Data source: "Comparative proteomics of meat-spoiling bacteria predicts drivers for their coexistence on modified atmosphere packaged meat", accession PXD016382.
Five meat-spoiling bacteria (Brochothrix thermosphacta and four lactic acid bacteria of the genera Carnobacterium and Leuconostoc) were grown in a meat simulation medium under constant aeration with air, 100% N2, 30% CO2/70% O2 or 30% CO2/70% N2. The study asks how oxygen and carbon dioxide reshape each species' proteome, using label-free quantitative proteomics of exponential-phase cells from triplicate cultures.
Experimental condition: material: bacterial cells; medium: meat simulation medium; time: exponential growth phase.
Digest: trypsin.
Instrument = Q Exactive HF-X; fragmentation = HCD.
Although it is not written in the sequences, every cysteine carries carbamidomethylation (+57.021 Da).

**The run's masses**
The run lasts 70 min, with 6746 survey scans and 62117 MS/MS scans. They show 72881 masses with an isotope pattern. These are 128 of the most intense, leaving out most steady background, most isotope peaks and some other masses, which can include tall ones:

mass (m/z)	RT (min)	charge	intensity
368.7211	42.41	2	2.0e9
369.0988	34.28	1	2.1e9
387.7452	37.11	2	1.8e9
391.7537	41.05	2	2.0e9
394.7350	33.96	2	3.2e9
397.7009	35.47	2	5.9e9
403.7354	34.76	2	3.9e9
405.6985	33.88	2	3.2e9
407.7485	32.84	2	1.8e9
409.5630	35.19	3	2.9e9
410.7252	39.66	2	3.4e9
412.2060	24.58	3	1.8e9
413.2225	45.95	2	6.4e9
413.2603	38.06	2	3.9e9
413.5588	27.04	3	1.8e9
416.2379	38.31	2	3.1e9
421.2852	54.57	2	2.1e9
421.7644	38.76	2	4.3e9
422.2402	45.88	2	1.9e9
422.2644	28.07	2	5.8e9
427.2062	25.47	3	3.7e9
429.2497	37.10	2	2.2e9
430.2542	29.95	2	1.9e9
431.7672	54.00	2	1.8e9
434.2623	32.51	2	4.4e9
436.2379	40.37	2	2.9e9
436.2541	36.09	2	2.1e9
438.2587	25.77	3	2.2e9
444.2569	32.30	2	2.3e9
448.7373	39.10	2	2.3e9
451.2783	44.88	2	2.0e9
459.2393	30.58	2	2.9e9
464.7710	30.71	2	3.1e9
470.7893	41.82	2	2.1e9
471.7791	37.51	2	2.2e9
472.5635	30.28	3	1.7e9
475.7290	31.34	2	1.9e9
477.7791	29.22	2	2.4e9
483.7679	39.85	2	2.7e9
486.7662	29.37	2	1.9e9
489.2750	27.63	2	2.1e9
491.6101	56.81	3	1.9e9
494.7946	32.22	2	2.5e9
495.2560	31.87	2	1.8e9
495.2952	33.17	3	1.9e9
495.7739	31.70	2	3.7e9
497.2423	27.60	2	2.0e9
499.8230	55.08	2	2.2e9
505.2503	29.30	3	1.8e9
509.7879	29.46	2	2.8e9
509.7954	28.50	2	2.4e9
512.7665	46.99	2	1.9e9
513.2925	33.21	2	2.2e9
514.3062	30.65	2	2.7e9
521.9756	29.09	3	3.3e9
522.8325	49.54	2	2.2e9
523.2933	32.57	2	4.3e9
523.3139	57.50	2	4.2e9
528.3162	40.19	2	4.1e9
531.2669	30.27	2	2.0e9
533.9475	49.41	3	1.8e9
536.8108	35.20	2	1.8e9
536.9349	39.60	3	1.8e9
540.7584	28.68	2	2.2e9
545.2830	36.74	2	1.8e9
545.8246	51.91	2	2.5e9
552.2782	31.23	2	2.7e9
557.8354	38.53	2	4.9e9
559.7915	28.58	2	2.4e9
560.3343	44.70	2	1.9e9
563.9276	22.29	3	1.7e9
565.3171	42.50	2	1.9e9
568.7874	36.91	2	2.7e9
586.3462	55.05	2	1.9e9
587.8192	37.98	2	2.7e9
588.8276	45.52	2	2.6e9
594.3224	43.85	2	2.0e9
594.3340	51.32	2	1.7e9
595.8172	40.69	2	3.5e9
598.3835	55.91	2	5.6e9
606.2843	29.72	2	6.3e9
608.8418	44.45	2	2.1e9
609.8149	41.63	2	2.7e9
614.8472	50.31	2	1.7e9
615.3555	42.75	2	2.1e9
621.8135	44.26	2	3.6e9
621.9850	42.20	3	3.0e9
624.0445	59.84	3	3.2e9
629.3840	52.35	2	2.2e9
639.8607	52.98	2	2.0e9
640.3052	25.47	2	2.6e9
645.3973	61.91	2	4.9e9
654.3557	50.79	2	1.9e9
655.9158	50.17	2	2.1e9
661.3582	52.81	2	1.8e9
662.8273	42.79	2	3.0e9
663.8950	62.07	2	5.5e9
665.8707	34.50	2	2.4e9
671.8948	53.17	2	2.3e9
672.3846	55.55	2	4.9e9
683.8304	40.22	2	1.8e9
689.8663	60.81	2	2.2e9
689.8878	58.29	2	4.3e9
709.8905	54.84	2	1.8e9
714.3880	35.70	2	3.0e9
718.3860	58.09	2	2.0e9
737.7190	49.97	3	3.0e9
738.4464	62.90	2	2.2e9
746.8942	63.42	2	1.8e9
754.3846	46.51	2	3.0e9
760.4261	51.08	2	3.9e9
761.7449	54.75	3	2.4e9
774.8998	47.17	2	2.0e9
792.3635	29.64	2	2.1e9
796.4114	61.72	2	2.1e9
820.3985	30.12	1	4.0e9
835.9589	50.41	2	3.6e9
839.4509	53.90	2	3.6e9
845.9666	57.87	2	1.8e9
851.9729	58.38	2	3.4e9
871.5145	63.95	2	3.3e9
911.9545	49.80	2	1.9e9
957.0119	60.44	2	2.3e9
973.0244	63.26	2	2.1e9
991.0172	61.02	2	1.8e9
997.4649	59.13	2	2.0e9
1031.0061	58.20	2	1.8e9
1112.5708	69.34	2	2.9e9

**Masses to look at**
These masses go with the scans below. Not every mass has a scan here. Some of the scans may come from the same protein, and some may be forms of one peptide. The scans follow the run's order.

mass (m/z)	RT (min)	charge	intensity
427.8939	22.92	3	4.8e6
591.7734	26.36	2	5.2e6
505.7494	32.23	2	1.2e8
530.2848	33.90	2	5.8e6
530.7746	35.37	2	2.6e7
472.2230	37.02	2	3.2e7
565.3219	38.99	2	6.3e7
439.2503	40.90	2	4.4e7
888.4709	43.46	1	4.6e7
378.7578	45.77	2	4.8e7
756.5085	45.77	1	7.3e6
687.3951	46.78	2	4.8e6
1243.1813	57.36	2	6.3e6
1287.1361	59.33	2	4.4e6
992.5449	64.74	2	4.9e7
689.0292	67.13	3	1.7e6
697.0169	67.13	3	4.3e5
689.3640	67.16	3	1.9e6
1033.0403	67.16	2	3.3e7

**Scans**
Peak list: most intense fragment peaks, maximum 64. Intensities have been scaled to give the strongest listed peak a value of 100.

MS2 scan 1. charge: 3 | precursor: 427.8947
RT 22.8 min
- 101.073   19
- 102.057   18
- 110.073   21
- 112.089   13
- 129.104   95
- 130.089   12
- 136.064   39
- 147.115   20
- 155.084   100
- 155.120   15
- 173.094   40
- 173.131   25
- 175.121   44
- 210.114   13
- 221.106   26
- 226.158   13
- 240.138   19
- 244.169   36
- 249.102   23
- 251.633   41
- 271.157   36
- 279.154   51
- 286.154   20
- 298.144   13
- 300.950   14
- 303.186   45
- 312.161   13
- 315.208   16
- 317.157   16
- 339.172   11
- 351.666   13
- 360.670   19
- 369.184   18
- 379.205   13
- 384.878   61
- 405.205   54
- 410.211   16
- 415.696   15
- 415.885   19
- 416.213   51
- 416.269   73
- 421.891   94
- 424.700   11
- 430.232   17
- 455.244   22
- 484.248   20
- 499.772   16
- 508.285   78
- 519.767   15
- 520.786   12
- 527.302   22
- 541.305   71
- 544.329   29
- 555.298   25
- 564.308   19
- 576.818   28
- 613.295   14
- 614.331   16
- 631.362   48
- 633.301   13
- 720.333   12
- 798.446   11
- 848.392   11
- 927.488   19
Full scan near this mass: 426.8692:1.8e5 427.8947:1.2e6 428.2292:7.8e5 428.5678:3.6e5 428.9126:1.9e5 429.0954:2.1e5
Putative IDs:
* EHRPMSQIQR (0.99)
Annotated peaks: y1 +R = 175.121, y2 +Q = 303.186, y3 +I = 416.269, y4 +Q = 544.329, y5 +S = 631.362, y7^2+ +PM = 430.232, y8^2+ +R = 508.285, y9^2+ +H = 576.818, y9^3+ = 384.878, y2-NH3 = 286.154, y4-NH3 = 527.302, y5-NH3 = 614.331, y8-NH3^2+ = 499.772, b2-H2O = 249.102, b3-H2O = 405.205, b4-H2O^2+ = 251.633, b5-H2O = 633.301, b5-H2O^2+ = 317.157, b6-H2O = 720.333, b6-H2O^2+ = 360.670, b7-H2O = 848.392, b7-H2O^2+ = 424.700, a1 = 102.057, prec-H2O^3+ = 421.891, imm(Q) = 101.073, imm(H) = 110.073, imm(R-NH3) = 112.089

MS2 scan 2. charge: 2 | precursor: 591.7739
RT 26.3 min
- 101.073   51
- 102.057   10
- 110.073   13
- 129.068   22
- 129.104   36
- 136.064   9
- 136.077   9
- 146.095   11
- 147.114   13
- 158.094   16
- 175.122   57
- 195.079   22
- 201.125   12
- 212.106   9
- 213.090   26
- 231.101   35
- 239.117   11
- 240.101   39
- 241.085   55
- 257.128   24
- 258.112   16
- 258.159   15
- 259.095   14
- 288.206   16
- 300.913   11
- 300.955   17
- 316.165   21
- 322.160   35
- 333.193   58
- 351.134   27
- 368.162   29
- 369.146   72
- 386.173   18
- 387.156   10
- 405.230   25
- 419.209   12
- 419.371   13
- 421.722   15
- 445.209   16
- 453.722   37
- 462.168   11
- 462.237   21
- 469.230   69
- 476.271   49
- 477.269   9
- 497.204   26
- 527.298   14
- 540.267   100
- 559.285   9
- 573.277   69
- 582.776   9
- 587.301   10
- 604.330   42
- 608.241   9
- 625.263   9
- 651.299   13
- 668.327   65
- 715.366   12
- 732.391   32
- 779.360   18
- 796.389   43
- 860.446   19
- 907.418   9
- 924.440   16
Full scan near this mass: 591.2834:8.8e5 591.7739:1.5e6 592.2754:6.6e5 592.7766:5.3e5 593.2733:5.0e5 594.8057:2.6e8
Putative IDs:
* EEQQQAFM[+15.9949]R (0.99)
Annotated peaks: y1 +R = 175.122, y2 +M[+15.9949] = 322.160, y3 +F = 469.230, y4 +A = 540.267, y5 +Q = 668.327, y6 +Q = 796.389, y7 +Q = 924.440, b2 +EE = 259.095, b3 +Q = 387.156, y1-NH3 = 158.094, y2-CH4SO = 258.159, y3-CH4SO = 405.230, y4-CH4SO = 476.271, y5-CH4SO = 604.330, y5-NH3 = 651.299, y6-CH4SO = 732.391, y6-NH3 = 779.360, y7-CH4SO = 860.446, y7-NH3 = 907.418, b2-H2O = 241.085, b3-H2O = 369.146, b4-H2O = 497.204, b5-H2O = 625.263, a1 = 102.057, a2 = 231.101, EQ-H2O internal = 240.101, QQ internal = 257.128, EQ internal = 258.112, EQQ-H2O internal = 368.162, EQQ internal = 386.173, imm(Q) = 101.073

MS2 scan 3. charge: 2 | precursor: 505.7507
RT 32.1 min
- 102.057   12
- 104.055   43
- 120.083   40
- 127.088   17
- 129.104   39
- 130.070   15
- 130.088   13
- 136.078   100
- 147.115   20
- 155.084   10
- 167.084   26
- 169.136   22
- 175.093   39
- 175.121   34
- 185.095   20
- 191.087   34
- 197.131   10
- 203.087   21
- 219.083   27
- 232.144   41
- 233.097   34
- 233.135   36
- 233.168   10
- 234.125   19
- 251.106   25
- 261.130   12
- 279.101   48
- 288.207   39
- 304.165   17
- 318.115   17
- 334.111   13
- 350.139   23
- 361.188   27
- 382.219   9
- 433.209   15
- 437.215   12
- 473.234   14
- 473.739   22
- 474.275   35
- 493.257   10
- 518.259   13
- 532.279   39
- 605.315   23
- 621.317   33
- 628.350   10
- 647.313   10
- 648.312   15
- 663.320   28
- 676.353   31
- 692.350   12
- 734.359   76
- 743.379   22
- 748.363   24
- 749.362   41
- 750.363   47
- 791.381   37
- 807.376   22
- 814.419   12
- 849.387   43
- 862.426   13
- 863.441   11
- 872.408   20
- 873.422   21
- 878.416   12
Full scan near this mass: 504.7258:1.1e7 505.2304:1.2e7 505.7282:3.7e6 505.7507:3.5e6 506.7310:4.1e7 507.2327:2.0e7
Putative IDs:
* M[+15.9949]LEQNFGR (0.90)
Annotated peaks: y1 +R = 175.121, y2 +G = 232.144, y4 +NF = 493.257, y5 +Q = 621.317, y6 +E = 750.363, y7 +L = 863.441, b2 +M[+15.9949]L = 261.130, b2-CH4SO = 197.131, a2 = 233.135, imm(E) = 102.057, imm(M) = 104.055, imm(F) = 120.083
Probable co-eluting peptide: YDAMVEER/2 at m/z 506.73, with b2 = 279.101, y2 = 304.165, b3 = 350.139, y3 = 433.209, y4 = 532.279, y5 = 663.320, y6 = 734.359, y7 = 849.387

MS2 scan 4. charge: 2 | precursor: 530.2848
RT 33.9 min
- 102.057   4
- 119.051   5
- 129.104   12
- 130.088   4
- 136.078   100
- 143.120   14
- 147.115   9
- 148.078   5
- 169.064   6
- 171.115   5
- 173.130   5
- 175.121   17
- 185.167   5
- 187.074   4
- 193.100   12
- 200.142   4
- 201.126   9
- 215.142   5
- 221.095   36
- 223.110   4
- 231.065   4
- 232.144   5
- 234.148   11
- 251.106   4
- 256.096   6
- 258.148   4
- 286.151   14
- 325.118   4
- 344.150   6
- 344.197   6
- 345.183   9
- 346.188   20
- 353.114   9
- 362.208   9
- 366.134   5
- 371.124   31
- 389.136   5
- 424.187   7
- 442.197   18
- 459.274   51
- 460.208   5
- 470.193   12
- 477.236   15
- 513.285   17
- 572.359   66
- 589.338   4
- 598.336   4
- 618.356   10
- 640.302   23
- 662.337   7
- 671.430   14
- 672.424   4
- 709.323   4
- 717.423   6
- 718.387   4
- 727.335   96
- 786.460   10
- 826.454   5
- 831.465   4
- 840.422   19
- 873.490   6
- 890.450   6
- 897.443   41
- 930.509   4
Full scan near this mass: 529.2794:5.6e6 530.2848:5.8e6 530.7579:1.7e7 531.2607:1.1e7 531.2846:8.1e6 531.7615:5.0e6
Putative IDs:
* EGSDVIINGR (0.99)
Annotated peaks: y1 +R = 175.121, y2 +G = 232.144, y3 +N = 346.188, y4 +I = 459.274, y5 +I = 572.359, y6 +V = 671.430, y7 +D = 786.460, y8 +S = 873.490, y9 +G = 930.509, b2 +EG = 187.074, b4 +SD = 389.136, b2-H2O = 169.064, b3-H2O = 256.096, b4-H2O = 371.124, b5-H2O = 470.193, a1 = 102.057

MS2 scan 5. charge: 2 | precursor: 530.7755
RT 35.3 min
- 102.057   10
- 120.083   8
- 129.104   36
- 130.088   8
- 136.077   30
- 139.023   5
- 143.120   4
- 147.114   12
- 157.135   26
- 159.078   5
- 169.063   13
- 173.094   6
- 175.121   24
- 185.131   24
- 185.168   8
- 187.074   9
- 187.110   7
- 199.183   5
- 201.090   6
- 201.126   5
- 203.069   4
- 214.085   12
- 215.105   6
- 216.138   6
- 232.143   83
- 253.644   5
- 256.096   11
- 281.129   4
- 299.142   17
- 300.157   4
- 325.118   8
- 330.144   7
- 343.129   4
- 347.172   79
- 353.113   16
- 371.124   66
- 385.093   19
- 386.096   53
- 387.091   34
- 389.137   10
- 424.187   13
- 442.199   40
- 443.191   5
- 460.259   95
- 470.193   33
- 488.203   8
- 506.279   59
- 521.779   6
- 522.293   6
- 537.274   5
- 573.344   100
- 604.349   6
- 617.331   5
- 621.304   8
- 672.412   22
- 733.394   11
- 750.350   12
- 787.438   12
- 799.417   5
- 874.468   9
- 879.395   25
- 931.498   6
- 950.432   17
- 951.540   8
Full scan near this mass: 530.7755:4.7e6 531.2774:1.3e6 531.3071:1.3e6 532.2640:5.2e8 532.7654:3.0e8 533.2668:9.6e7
Against scan 4, the neutral mass is about 0.98 Da heavier. The peaks in common include that scan's b2, b4, y1 and y2. Shifted by that mass: scan 4's y3 to 347.172, y4 to 460.259, y5 to 573.344, y6 to 672.412, y7 to 787.438.
Putative IDs:
* EGSDVIIN[+0.9840]GR (0.99)
Annotated peaks: y1 +R = 175.121, y2 +G = 232.143, y3 +N[+0.9840] = 347.172, y4 +I = 460.259, y5 +I = 573.344, y6 +V = 672.412, y7 +D = 787.438, y8 +S = 874.468, y9 +G = 931.498, b2 +EG = 187.074, b4 +SD = 389.137, b5 +V = 488.203, y3-NH3 = 330.144, b2-H2O = 169.063, b3-H2O = 256.096, b4-H2O = 371.124, b5-H2O = 470.193, a1 = 102.057, a2 = 159.078, DV-CO internal = 187.110, SD internal = 203.069, DV internal = 215.105

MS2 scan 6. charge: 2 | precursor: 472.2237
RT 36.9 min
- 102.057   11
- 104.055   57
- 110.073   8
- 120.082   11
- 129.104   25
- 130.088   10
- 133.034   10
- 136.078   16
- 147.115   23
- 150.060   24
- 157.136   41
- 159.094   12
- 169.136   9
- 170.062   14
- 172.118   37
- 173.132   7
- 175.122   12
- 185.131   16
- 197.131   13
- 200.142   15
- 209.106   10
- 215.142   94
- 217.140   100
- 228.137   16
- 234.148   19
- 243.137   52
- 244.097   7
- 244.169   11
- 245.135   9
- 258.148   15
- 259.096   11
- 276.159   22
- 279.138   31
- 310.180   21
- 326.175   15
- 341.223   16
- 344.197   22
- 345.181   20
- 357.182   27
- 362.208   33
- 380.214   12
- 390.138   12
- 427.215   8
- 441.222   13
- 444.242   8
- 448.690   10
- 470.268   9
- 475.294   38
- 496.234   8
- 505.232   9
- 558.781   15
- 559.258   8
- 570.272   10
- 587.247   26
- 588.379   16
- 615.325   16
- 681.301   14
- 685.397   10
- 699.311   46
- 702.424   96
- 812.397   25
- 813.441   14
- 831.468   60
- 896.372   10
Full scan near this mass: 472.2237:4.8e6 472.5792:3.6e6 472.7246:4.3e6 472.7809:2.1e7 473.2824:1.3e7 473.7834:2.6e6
Putative IDs:
* MIEEMYK (0.99)
Annotated peaks: y1 +K = 147.115, y2 +Y = 310.180, y3 +M = 441.222, y4 +E = 570.272, y5 +E = 699.311, y6 +I = 812.397, b2 +MI = 245.135, y1-H2O = 129.104, y1-NH3 = 130.088, y5-H2O = 681.301, a2 = 217.140, EEM internal = 390.138, imm(E) = 102.057, imm(M) = 104.055, imm(Y) = 136.078
Probable co-eluting peptide: IENLIQSK/2 at m/z 472.78, with y2 = 234.148, b2 = 243.137, b3 = 357.182, y3 = 362.208, b4 = 470.268, y4 = 475.294, y5 = 588.379, y6 = 702.424, y7 = 831.468

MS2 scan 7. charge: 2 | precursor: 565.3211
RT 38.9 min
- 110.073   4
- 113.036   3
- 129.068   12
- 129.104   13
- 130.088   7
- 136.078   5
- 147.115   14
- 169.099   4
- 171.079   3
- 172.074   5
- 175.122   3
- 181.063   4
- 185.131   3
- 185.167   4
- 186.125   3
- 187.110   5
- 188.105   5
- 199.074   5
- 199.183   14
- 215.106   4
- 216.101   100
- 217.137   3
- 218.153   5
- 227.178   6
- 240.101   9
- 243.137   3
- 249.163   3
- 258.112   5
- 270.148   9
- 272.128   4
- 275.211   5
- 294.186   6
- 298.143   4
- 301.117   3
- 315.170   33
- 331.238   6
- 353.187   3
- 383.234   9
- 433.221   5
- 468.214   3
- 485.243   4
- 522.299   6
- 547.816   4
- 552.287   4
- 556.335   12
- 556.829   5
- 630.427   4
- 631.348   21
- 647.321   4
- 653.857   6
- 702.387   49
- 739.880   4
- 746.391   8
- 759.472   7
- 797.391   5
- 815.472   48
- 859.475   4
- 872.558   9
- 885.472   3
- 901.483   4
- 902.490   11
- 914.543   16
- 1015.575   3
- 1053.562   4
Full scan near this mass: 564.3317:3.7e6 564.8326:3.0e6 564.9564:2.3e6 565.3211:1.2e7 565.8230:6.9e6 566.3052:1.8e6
Putative IDs:
* TNVLAGNELAK (0.99)
Annotated peaks: y1 +K = 147.115, y2 +A = 218.153, y3 +L = 331.238, y6 +GNE = 631.348, y7 +A = 702.387, y8 +L = 815.472, y9 +V = 914.543, b2 +TN = 216.101, b3 +V = 315.170, y1-H2O = 129.104, y1-NH3 = 130.088, b2-NH3 = 199.074, b3-NH3 = 298.143, a2 = 188.105, AG internal = 129.068, GN internal = 172.074, LA internal = 185.131, EL internal = 243.137, GNE internal = 301.117

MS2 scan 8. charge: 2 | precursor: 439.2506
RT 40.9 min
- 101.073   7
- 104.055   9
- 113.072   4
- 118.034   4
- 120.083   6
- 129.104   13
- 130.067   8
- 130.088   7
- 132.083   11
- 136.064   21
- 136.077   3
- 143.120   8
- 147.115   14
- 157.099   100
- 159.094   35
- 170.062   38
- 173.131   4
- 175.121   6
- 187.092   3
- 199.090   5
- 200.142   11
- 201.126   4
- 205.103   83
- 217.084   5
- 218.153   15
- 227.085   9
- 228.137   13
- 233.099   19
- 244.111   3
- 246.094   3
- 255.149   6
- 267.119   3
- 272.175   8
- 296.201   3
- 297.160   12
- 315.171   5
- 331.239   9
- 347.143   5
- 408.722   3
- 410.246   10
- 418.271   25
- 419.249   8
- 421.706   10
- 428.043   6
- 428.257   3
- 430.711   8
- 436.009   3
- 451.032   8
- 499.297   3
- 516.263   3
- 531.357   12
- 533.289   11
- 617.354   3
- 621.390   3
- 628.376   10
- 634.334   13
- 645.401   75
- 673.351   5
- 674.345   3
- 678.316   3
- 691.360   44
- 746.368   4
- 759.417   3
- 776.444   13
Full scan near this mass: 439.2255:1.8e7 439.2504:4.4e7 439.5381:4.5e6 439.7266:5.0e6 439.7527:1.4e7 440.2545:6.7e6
Putative IDs:
* TMNLSLAK (0.99)
Annotated peaks: y1 +K = 147.115, y2 +A = 218.153, y3 +L = 331.239, y4 +S = 418.271, y5 +L = 531.357, y6 +N = 645.401, y7 +M = 776.444, b2 +TM = 233.099, b3 +N = 347.143, y1-H2O = 129.104, y1-NH3 = 130.088, y2-H2O = 200.142, y2-NH3 = 201.126, y6-NH3 = 628.376, y7-NH3 = 759.417, a2 = 205.103, NLS-H2O internal = 297.160, NLS internal = 315.171, NLSL internal = 428.257, imm(M) = 104.055

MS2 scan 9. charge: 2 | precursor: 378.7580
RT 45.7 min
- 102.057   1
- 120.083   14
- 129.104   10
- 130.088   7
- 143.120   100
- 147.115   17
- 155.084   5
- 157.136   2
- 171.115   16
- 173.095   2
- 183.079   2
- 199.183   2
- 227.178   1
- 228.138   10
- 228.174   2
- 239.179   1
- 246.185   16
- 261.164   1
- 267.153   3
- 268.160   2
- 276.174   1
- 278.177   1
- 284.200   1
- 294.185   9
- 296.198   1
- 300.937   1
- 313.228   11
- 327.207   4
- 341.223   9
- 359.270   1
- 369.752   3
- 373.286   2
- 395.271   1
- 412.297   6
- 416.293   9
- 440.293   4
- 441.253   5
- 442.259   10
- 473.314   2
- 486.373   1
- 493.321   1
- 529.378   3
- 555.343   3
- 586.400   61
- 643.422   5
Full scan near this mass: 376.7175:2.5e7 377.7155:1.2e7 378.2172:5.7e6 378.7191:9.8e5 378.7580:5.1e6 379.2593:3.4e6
Putative IDs:
* GIGLGIVK (0.99)
Annotated peaks: y1 +K = 147.115, y2 +V = 246.185, y3 +I = 359.270, y4 +G = 416.293, y5 +L = 529.378, y6 +G = 586.400, b2 +GI = 171.115, b3 +G = 228.138, b4 +L = 341.223, y1-H2O = 129.104, y1-NH3 = 130.088, y2-H2O = 228.174, b6-H2O = 493.321, a2 = 143.120, a4 = 313.228, prec-H2O^2+ = 369.752, IGL internal = 284.200

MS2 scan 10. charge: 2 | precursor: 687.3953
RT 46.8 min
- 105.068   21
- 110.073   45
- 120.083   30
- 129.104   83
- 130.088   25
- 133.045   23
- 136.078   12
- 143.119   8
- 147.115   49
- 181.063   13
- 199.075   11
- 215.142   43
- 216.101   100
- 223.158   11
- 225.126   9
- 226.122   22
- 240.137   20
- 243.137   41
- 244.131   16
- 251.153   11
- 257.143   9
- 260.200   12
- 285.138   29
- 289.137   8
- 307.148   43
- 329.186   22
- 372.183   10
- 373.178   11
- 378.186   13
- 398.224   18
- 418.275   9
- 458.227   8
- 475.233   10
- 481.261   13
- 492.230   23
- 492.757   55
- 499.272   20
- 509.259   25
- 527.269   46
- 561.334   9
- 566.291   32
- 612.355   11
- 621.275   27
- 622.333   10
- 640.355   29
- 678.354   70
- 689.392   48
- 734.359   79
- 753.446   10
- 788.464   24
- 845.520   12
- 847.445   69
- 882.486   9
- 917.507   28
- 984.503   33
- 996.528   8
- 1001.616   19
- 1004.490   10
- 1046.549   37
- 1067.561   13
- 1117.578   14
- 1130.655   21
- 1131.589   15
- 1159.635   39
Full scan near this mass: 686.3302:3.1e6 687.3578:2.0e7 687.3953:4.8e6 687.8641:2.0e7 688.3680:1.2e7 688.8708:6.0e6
Putative IDs:
* DKEGVNTLVASLK (0.90)
Annotated peaks: y1 +K = 147.115, y2 +L = 260.200, y4 +AS = 418.275, y8 = 845.520, y10 +GV = 1001.616, y11 +E = 1130.655, b2 +DK = 244.131, b3 +E = 373.178, y1-H2O = 129.104, y1-NH3 = 130.088, b2-H2O = 226.122

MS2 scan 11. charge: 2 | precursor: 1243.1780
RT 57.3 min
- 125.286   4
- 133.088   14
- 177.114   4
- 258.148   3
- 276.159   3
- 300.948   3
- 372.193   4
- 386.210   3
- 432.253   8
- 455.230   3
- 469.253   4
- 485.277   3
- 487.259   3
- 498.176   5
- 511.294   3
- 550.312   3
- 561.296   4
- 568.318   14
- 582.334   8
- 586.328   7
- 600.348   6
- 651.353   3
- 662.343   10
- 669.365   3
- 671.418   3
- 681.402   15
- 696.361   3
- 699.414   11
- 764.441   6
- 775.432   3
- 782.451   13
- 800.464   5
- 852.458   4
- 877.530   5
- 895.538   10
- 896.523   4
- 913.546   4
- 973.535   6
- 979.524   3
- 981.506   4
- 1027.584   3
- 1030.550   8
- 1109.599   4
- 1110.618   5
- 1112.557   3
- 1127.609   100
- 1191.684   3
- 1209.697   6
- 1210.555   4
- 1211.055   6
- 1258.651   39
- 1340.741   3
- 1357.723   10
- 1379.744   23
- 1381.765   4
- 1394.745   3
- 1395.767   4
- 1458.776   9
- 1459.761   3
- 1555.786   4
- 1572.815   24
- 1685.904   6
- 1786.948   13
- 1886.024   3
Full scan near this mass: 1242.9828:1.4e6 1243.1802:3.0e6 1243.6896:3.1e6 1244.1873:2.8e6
Putative IDs:
* LTIGSQVTINTVMPGPTLTEGVEK (0.99)
Annotated peaks: y2 +EK = 276.159, y4 +GV = 432.253, y5 +E = 561.296, y6 +T = 662.343, y7 +L = 775.432, y9 +PT = 973.535, y10 +G = 1030.550, y11 +P = 1127.609, y12 +M = 1258.651, y13 +V = 1357.723, y14 +T = 1458.776, y15 +N = 1572.815, y16 +I = 1685.904, y17 +T = 1786.948, y18 +V = 1886.024, b6 = 600.348, b7 +V = 699.414, b8 +T = 800.464, b9 +I = 913.546, b10 +N = 1027.584, y2-H2O = 258.148, y11-H2O = 1109.599, y15-NH3 = 1555.786, b6-H2O = 582.334, b7-H2O = 681.402, b8-H2O = 782.451, b9-H2O = 895.538, b9-NH3 = 896.523, b12-H2O = 1209.697, b13-H2O = 1340.741, a7 = 671.418, GSQV internal = 372.193, IGSQ internal = 386.210

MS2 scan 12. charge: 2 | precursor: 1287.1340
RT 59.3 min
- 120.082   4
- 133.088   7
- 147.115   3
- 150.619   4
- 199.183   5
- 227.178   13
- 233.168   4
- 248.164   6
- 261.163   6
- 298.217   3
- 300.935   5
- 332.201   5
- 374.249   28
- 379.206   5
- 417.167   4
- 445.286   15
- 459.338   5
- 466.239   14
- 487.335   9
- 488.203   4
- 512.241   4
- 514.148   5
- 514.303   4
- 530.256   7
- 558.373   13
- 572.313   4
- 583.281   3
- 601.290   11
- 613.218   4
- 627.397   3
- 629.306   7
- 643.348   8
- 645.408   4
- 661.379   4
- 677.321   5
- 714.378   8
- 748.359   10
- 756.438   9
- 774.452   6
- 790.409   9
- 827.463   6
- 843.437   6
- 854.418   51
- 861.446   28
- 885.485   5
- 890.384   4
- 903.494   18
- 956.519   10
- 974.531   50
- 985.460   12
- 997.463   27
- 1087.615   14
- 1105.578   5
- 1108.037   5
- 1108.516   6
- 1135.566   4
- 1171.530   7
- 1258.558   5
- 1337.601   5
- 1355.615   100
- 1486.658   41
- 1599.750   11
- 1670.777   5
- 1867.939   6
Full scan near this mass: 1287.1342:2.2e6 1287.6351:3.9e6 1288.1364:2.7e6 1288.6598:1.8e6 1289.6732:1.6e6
Putative IDs:
* IIFIASEEAIMPSGEMPQYSMTK (0.99)
Annotated peaks: y1 +K = 147.115, y2 +T = 248.164, y3 +M = 379.206, y4 +S = 466.239, y5 +Y = 629.306, y7 +PQ = 854.418, y8 +M = 985.460, y10 +GE = 1171.530, y11 +S = 1258.558, y12 +P = 1355.615, y13 +M = 1486.658, y14 +I = 1599.750, y15 +A = 1670.777, b2 +II = 227.178, b3 +F = 374.249, b4 +I = 487.335, b5 +A = 558.373, b6 +S = 645.408, b7 +E = 774.452, b8 +E = 903.494, b9 +A = 974.531, b10 +I = 1087.615, y12-H2O = 1337.601, b6-H2O = 627.397, b7-H2O = 756.438, b8-H2O = 885.485, b9-H2O = 956.519, a2 = 199.183, a4 = 459.338, IF-CO internal = 233.168, IF internal = 261.163, FIA internal = 332.201, ASEE internal = 417.167, IFIA internal = 445.286, imm(F) = 120.082

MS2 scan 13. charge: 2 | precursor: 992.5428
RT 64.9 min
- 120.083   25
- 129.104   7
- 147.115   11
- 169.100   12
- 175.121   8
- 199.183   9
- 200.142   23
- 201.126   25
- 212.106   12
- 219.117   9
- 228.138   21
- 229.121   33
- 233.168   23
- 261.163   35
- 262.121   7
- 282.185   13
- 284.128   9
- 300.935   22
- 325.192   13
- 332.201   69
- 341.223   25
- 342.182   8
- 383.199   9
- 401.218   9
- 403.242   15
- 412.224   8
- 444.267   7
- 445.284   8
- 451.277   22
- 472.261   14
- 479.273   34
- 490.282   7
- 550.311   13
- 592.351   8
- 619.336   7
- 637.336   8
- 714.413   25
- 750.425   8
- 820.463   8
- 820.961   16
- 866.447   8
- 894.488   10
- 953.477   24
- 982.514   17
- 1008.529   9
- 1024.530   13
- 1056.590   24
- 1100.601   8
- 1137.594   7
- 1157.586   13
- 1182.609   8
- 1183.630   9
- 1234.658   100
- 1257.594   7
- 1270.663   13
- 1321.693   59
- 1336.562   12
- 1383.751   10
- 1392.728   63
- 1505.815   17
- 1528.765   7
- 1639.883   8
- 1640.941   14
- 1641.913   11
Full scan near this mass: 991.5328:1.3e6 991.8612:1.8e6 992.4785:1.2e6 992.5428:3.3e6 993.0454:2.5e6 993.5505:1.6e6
Putative IDs:
* FIAFIASPLASSFSGEALR (0.99)
Annotated peaks: y1 +R = 175.121, y8 = 866.447, y9 +S = 953.477, y11 +LA = 1137.594, y12 +P = 1234.658, y13 +S = 1321.693, y14 +A = 1392.728, y15 +I = 1505.815, b2 +FI = 261.163, b3 +A = 332.201, b4 +F = 479.273, b5 +I = 592.351, b7 +AS = 750.425, a2 = 233.168, a4 = 451.277, AF internal = 219.117, PLA internal = 282.185, AFIA internal = 403.242, IAFI internal = 445.284, imm(F) = 120.083

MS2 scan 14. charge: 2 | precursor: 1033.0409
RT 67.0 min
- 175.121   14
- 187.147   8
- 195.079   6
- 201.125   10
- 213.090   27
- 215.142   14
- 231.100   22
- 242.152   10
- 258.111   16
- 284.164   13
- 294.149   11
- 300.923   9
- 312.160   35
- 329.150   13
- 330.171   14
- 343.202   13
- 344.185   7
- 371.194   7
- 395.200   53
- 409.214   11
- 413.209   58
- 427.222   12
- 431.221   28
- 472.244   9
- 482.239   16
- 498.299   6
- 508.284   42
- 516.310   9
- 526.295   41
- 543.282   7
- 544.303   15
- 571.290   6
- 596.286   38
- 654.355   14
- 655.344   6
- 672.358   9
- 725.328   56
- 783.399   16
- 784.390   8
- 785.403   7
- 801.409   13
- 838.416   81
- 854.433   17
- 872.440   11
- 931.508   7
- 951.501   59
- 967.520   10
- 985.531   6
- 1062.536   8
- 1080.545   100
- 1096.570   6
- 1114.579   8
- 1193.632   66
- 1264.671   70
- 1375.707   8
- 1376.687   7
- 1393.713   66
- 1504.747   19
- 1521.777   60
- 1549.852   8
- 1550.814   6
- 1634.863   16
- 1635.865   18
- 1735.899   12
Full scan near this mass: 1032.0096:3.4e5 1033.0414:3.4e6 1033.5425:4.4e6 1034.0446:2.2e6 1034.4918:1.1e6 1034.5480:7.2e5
Putative IDs:
* ETVTLQEAIEILENSGYR (0.99)
Annotated peaks: y1 +R = 175.121, y4 +SGY = 482.239, y5 +N = 596.286, y6 +E = 725.328, y7 +L = 838.416, y8 +I = 951.501, y9 +E = 1080.545, y10 +I = 1193.632, y11 +A = 1264.671, y12 +E = 1393.713, y13 +Q = 1521.777, y14 +L = 1634.863, y15 +T = 1735.899, b2 +ET = 231.100, b3 +V = 330.171, b4 +T = 431.221, b5 +L = 544.303, b6 +Q = 672.358, b7 +E = 801.409, b8 +A = 872.440, b9 +I = 985.531, b10 +E = 1114.579, y9-H2O = 1062.536, y12-H2O = 1375.707, y12-NH3 = 1376.687, y13-NH3 = 1504.747, b2-H2O = 213.090, b3-H2O = 312.160, b4-H2O = 413.209, b5-H2O = 526.295, b6-H2O = 654.355, b6-NH3 = 655.344, b7-H2O = 783.399, b7-NH3 = 784.390, b8-H2O = 854.433, b9-H2O = 967.520, b10-H2O = 1096.570, a5 = 516.310, TL-CO internal = 187.147, TV internal = 201.125, TL internal = 215.142, LQ internal = 242.152, QE internal = 258.111, QEA internal = 329.150, TLQ internal = 343.202, LQE internal = 371.194, TLQE internal = 472.244, y14 M+1 = 1635.865

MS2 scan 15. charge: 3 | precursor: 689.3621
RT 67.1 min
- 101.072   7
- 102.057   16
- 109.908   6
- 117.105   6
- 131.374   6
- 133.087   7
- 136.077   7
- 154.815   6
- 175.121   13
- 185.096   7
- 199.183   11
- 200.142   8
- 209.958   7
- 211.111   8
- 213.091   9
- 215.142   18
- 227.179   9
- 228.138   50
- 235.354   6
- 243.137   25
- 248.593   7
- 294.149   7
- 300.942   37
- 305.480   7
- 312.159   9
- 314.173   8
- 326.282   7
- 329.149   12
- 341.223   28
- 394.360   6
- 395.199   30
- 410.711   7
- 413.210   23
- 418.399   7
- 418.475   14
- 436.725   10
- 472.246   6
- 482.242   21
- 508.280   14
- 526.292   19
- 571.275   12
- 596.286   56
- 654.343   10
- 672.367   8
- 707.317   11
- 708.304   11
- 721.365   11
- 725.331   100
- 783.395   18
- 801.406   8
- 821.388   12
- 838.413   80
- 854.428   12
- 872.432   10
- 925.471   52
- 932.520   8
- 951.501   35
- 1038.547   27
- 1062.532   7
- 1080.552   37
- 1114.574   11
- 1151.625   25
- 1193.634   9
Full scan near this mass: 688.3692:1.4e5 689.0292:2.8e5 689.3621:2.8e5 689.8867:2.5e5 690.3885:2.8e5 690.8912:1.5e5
Putative IDs:
* ETVTLQEAIEILENSGYR selected as M+1 (0.99)
Annotated peaks: y1 +R = 175.121, y4 +SGY = 482.242, y5 +N = 596.286, y6 +E = 725.331, y7 +L = 838.413, y8 +I = 951.501, y9 +E = 1080.552, y10 +I = 1193.634, b6 = 672.367, b7 +E = 801.406, b8 +A = 872.432, b10 +IE = 1114.574, y6-H2O = 707.317, y6-NH3 = 708.304, y7-NH3 = 821.388, y7-H2O^2+ = 410.711, y9-H2O = 1062.532, b2-H2O = 213.091, b3-H2O = 312.159, b4-H2O = 413.210, b5-H2O = 526.292, b6-H2O = 654.343, b7-H2O = 783.395, b8-H2O = 854.428, a1 = 102.057, IL-CO internal = 199.183, TL internal = 215.142, IL internal = 227.179, IE internal = 243.137, EAI internal = 314.173, QEA internal = 329.149, TLQE internal = 472.246, imm(Q) = 101.072, imm(Y) = 136.077

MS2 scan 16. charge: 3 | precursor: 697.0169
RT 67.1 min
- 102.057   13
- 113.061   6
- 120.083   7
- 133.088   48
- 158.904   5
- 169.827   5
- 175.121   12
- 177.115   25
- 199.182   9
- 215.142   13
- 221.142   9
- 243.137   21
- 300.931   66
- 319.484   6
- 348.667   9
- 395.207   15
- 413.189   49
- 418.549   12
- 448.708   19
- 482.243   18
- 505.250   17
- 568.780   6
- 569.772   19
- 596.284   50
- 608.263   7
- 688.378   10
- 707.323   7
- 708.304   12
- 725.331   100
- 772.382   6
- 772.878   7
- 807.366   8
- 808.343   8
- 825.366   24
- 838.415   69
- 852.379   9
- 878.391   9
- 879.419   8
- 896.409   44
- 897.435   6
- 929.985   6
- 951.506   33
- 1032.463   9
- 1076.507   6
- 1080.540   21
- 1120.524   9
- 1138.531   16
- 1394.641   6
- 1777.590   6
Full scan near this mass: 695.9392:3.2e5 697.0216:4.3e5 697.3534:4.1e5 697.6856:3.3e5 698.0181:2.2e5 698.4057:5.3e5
Against scan 14, the neutral mass is about 23.96 Da heavier. Recurring here: that scan's y1, y4, y5, y6, y7, y8 and y9. Shifted by that mass: scan 14's b7 to 825.366, b8 to 896.409, b10 to 1138.531.
Putative IDs:
* ETVTLQEAIEILENSGYR plus an aluminium ion in place of three protons (+23.958 Da), site not determined (0.90)
Annotated peaks: y1 +R = 175.121, y3 +GY = 395.207, y4 +S = 482.243, y5 +N = 596.284, y6 +E = 725.331, y7 +L = 838.415, y8 +I = 951.506, y9 +E = 1080.540, b7 = 825.366, b8 +A = 896.409, b10 +IE = 1138.531, y6-H2O = 707.323, y6-NH3 = 708.304, b7-H2O = 807.366, b7-NH3 = 808.343, b8-H2O = 878.391, b10-H2O = 1120.524, TL internal = 215.142, IE internal = 243.137, imm(E) = 102.057

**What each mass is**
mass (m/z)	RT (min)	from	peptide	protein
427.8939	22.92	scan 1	EHRPMSQIQR	Oxidoreductase (A0A7Z8CZ35)
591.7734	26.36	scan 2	EEQQQAFM[+15.9949]R	Oxidoreductase (A0A7Z8CZ35)
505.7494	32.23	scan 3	M[+15.9949]LEQNFGR	Oxidoreductase (A0A7Z8CZ35)
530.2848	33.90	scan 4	EGSDVIINGR	Oxidoreductase (A0A7Z8CZ35)
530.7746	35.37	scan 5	EGSDVIIN[+0.9840]GR	Oxidoreductase (A0A7Z8CZ35)
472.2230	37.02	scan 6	MIEEMYK	Oxidoreductase (A0A7Z8CZ35)
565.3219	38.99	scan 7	TNVLAGNELAK	Oxidoreductase (A0A7Z8CZ35)
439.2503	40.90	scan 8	TMNLSLAK	Oxidoreductase (A0A7Z8CZ35)
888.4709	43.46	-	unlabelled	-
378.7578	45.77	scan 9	GIGLGIVK	Oxidoreductase (A0A7Z8CZ35)
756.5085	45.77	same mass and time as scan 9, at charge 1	GIGLGIVK	Oxidoreductase (A0A7Z8CZ35)
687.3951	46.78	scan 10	DKEGVNTLVASLK	Oxidoreductase (A0A7Z8CZ35)
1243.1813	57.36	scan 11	LTIGSQVTINTVMPGPTLTEGVEK	Oxidoreductase (A0A7Z8CZ35)
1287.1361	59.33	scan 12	IIFIASEEAIMPSGEMPQYSMTK	Oxidoreductase (A0A7Z8CZ35)
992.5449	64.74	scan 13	FIAFIASPLASSFSGEALR	Oxidoreductase (A0A7Z8CZ35)
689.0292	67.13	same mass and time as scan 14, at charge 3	ETVTLQEAIEILENSGYR	cbpA
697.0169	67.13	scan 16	ETVTLQEAIEILENSGYR, carrying an aluminium ion in place of three protons (+23.958 Da) at an undetermined site	cbpA
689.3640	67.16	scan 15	ETVTLQEAIEILENSGYR selected as M+1	cbpA
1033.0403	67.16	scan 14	ETVTLQEAIEILENSGYR	cbpA

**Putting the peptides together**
- Scans 1, 2, 3, 4, 5, 6, 7, 8, 9, 10, 11, 12 and 13: 12 peptides of Oxidoreductase (CKN69_07875, A0A7Z8CZ35). These scans cover residues 18-25, 30-52, 112-122, 128-166, 171-201, 208-226 and 236-254 of its 264 residues.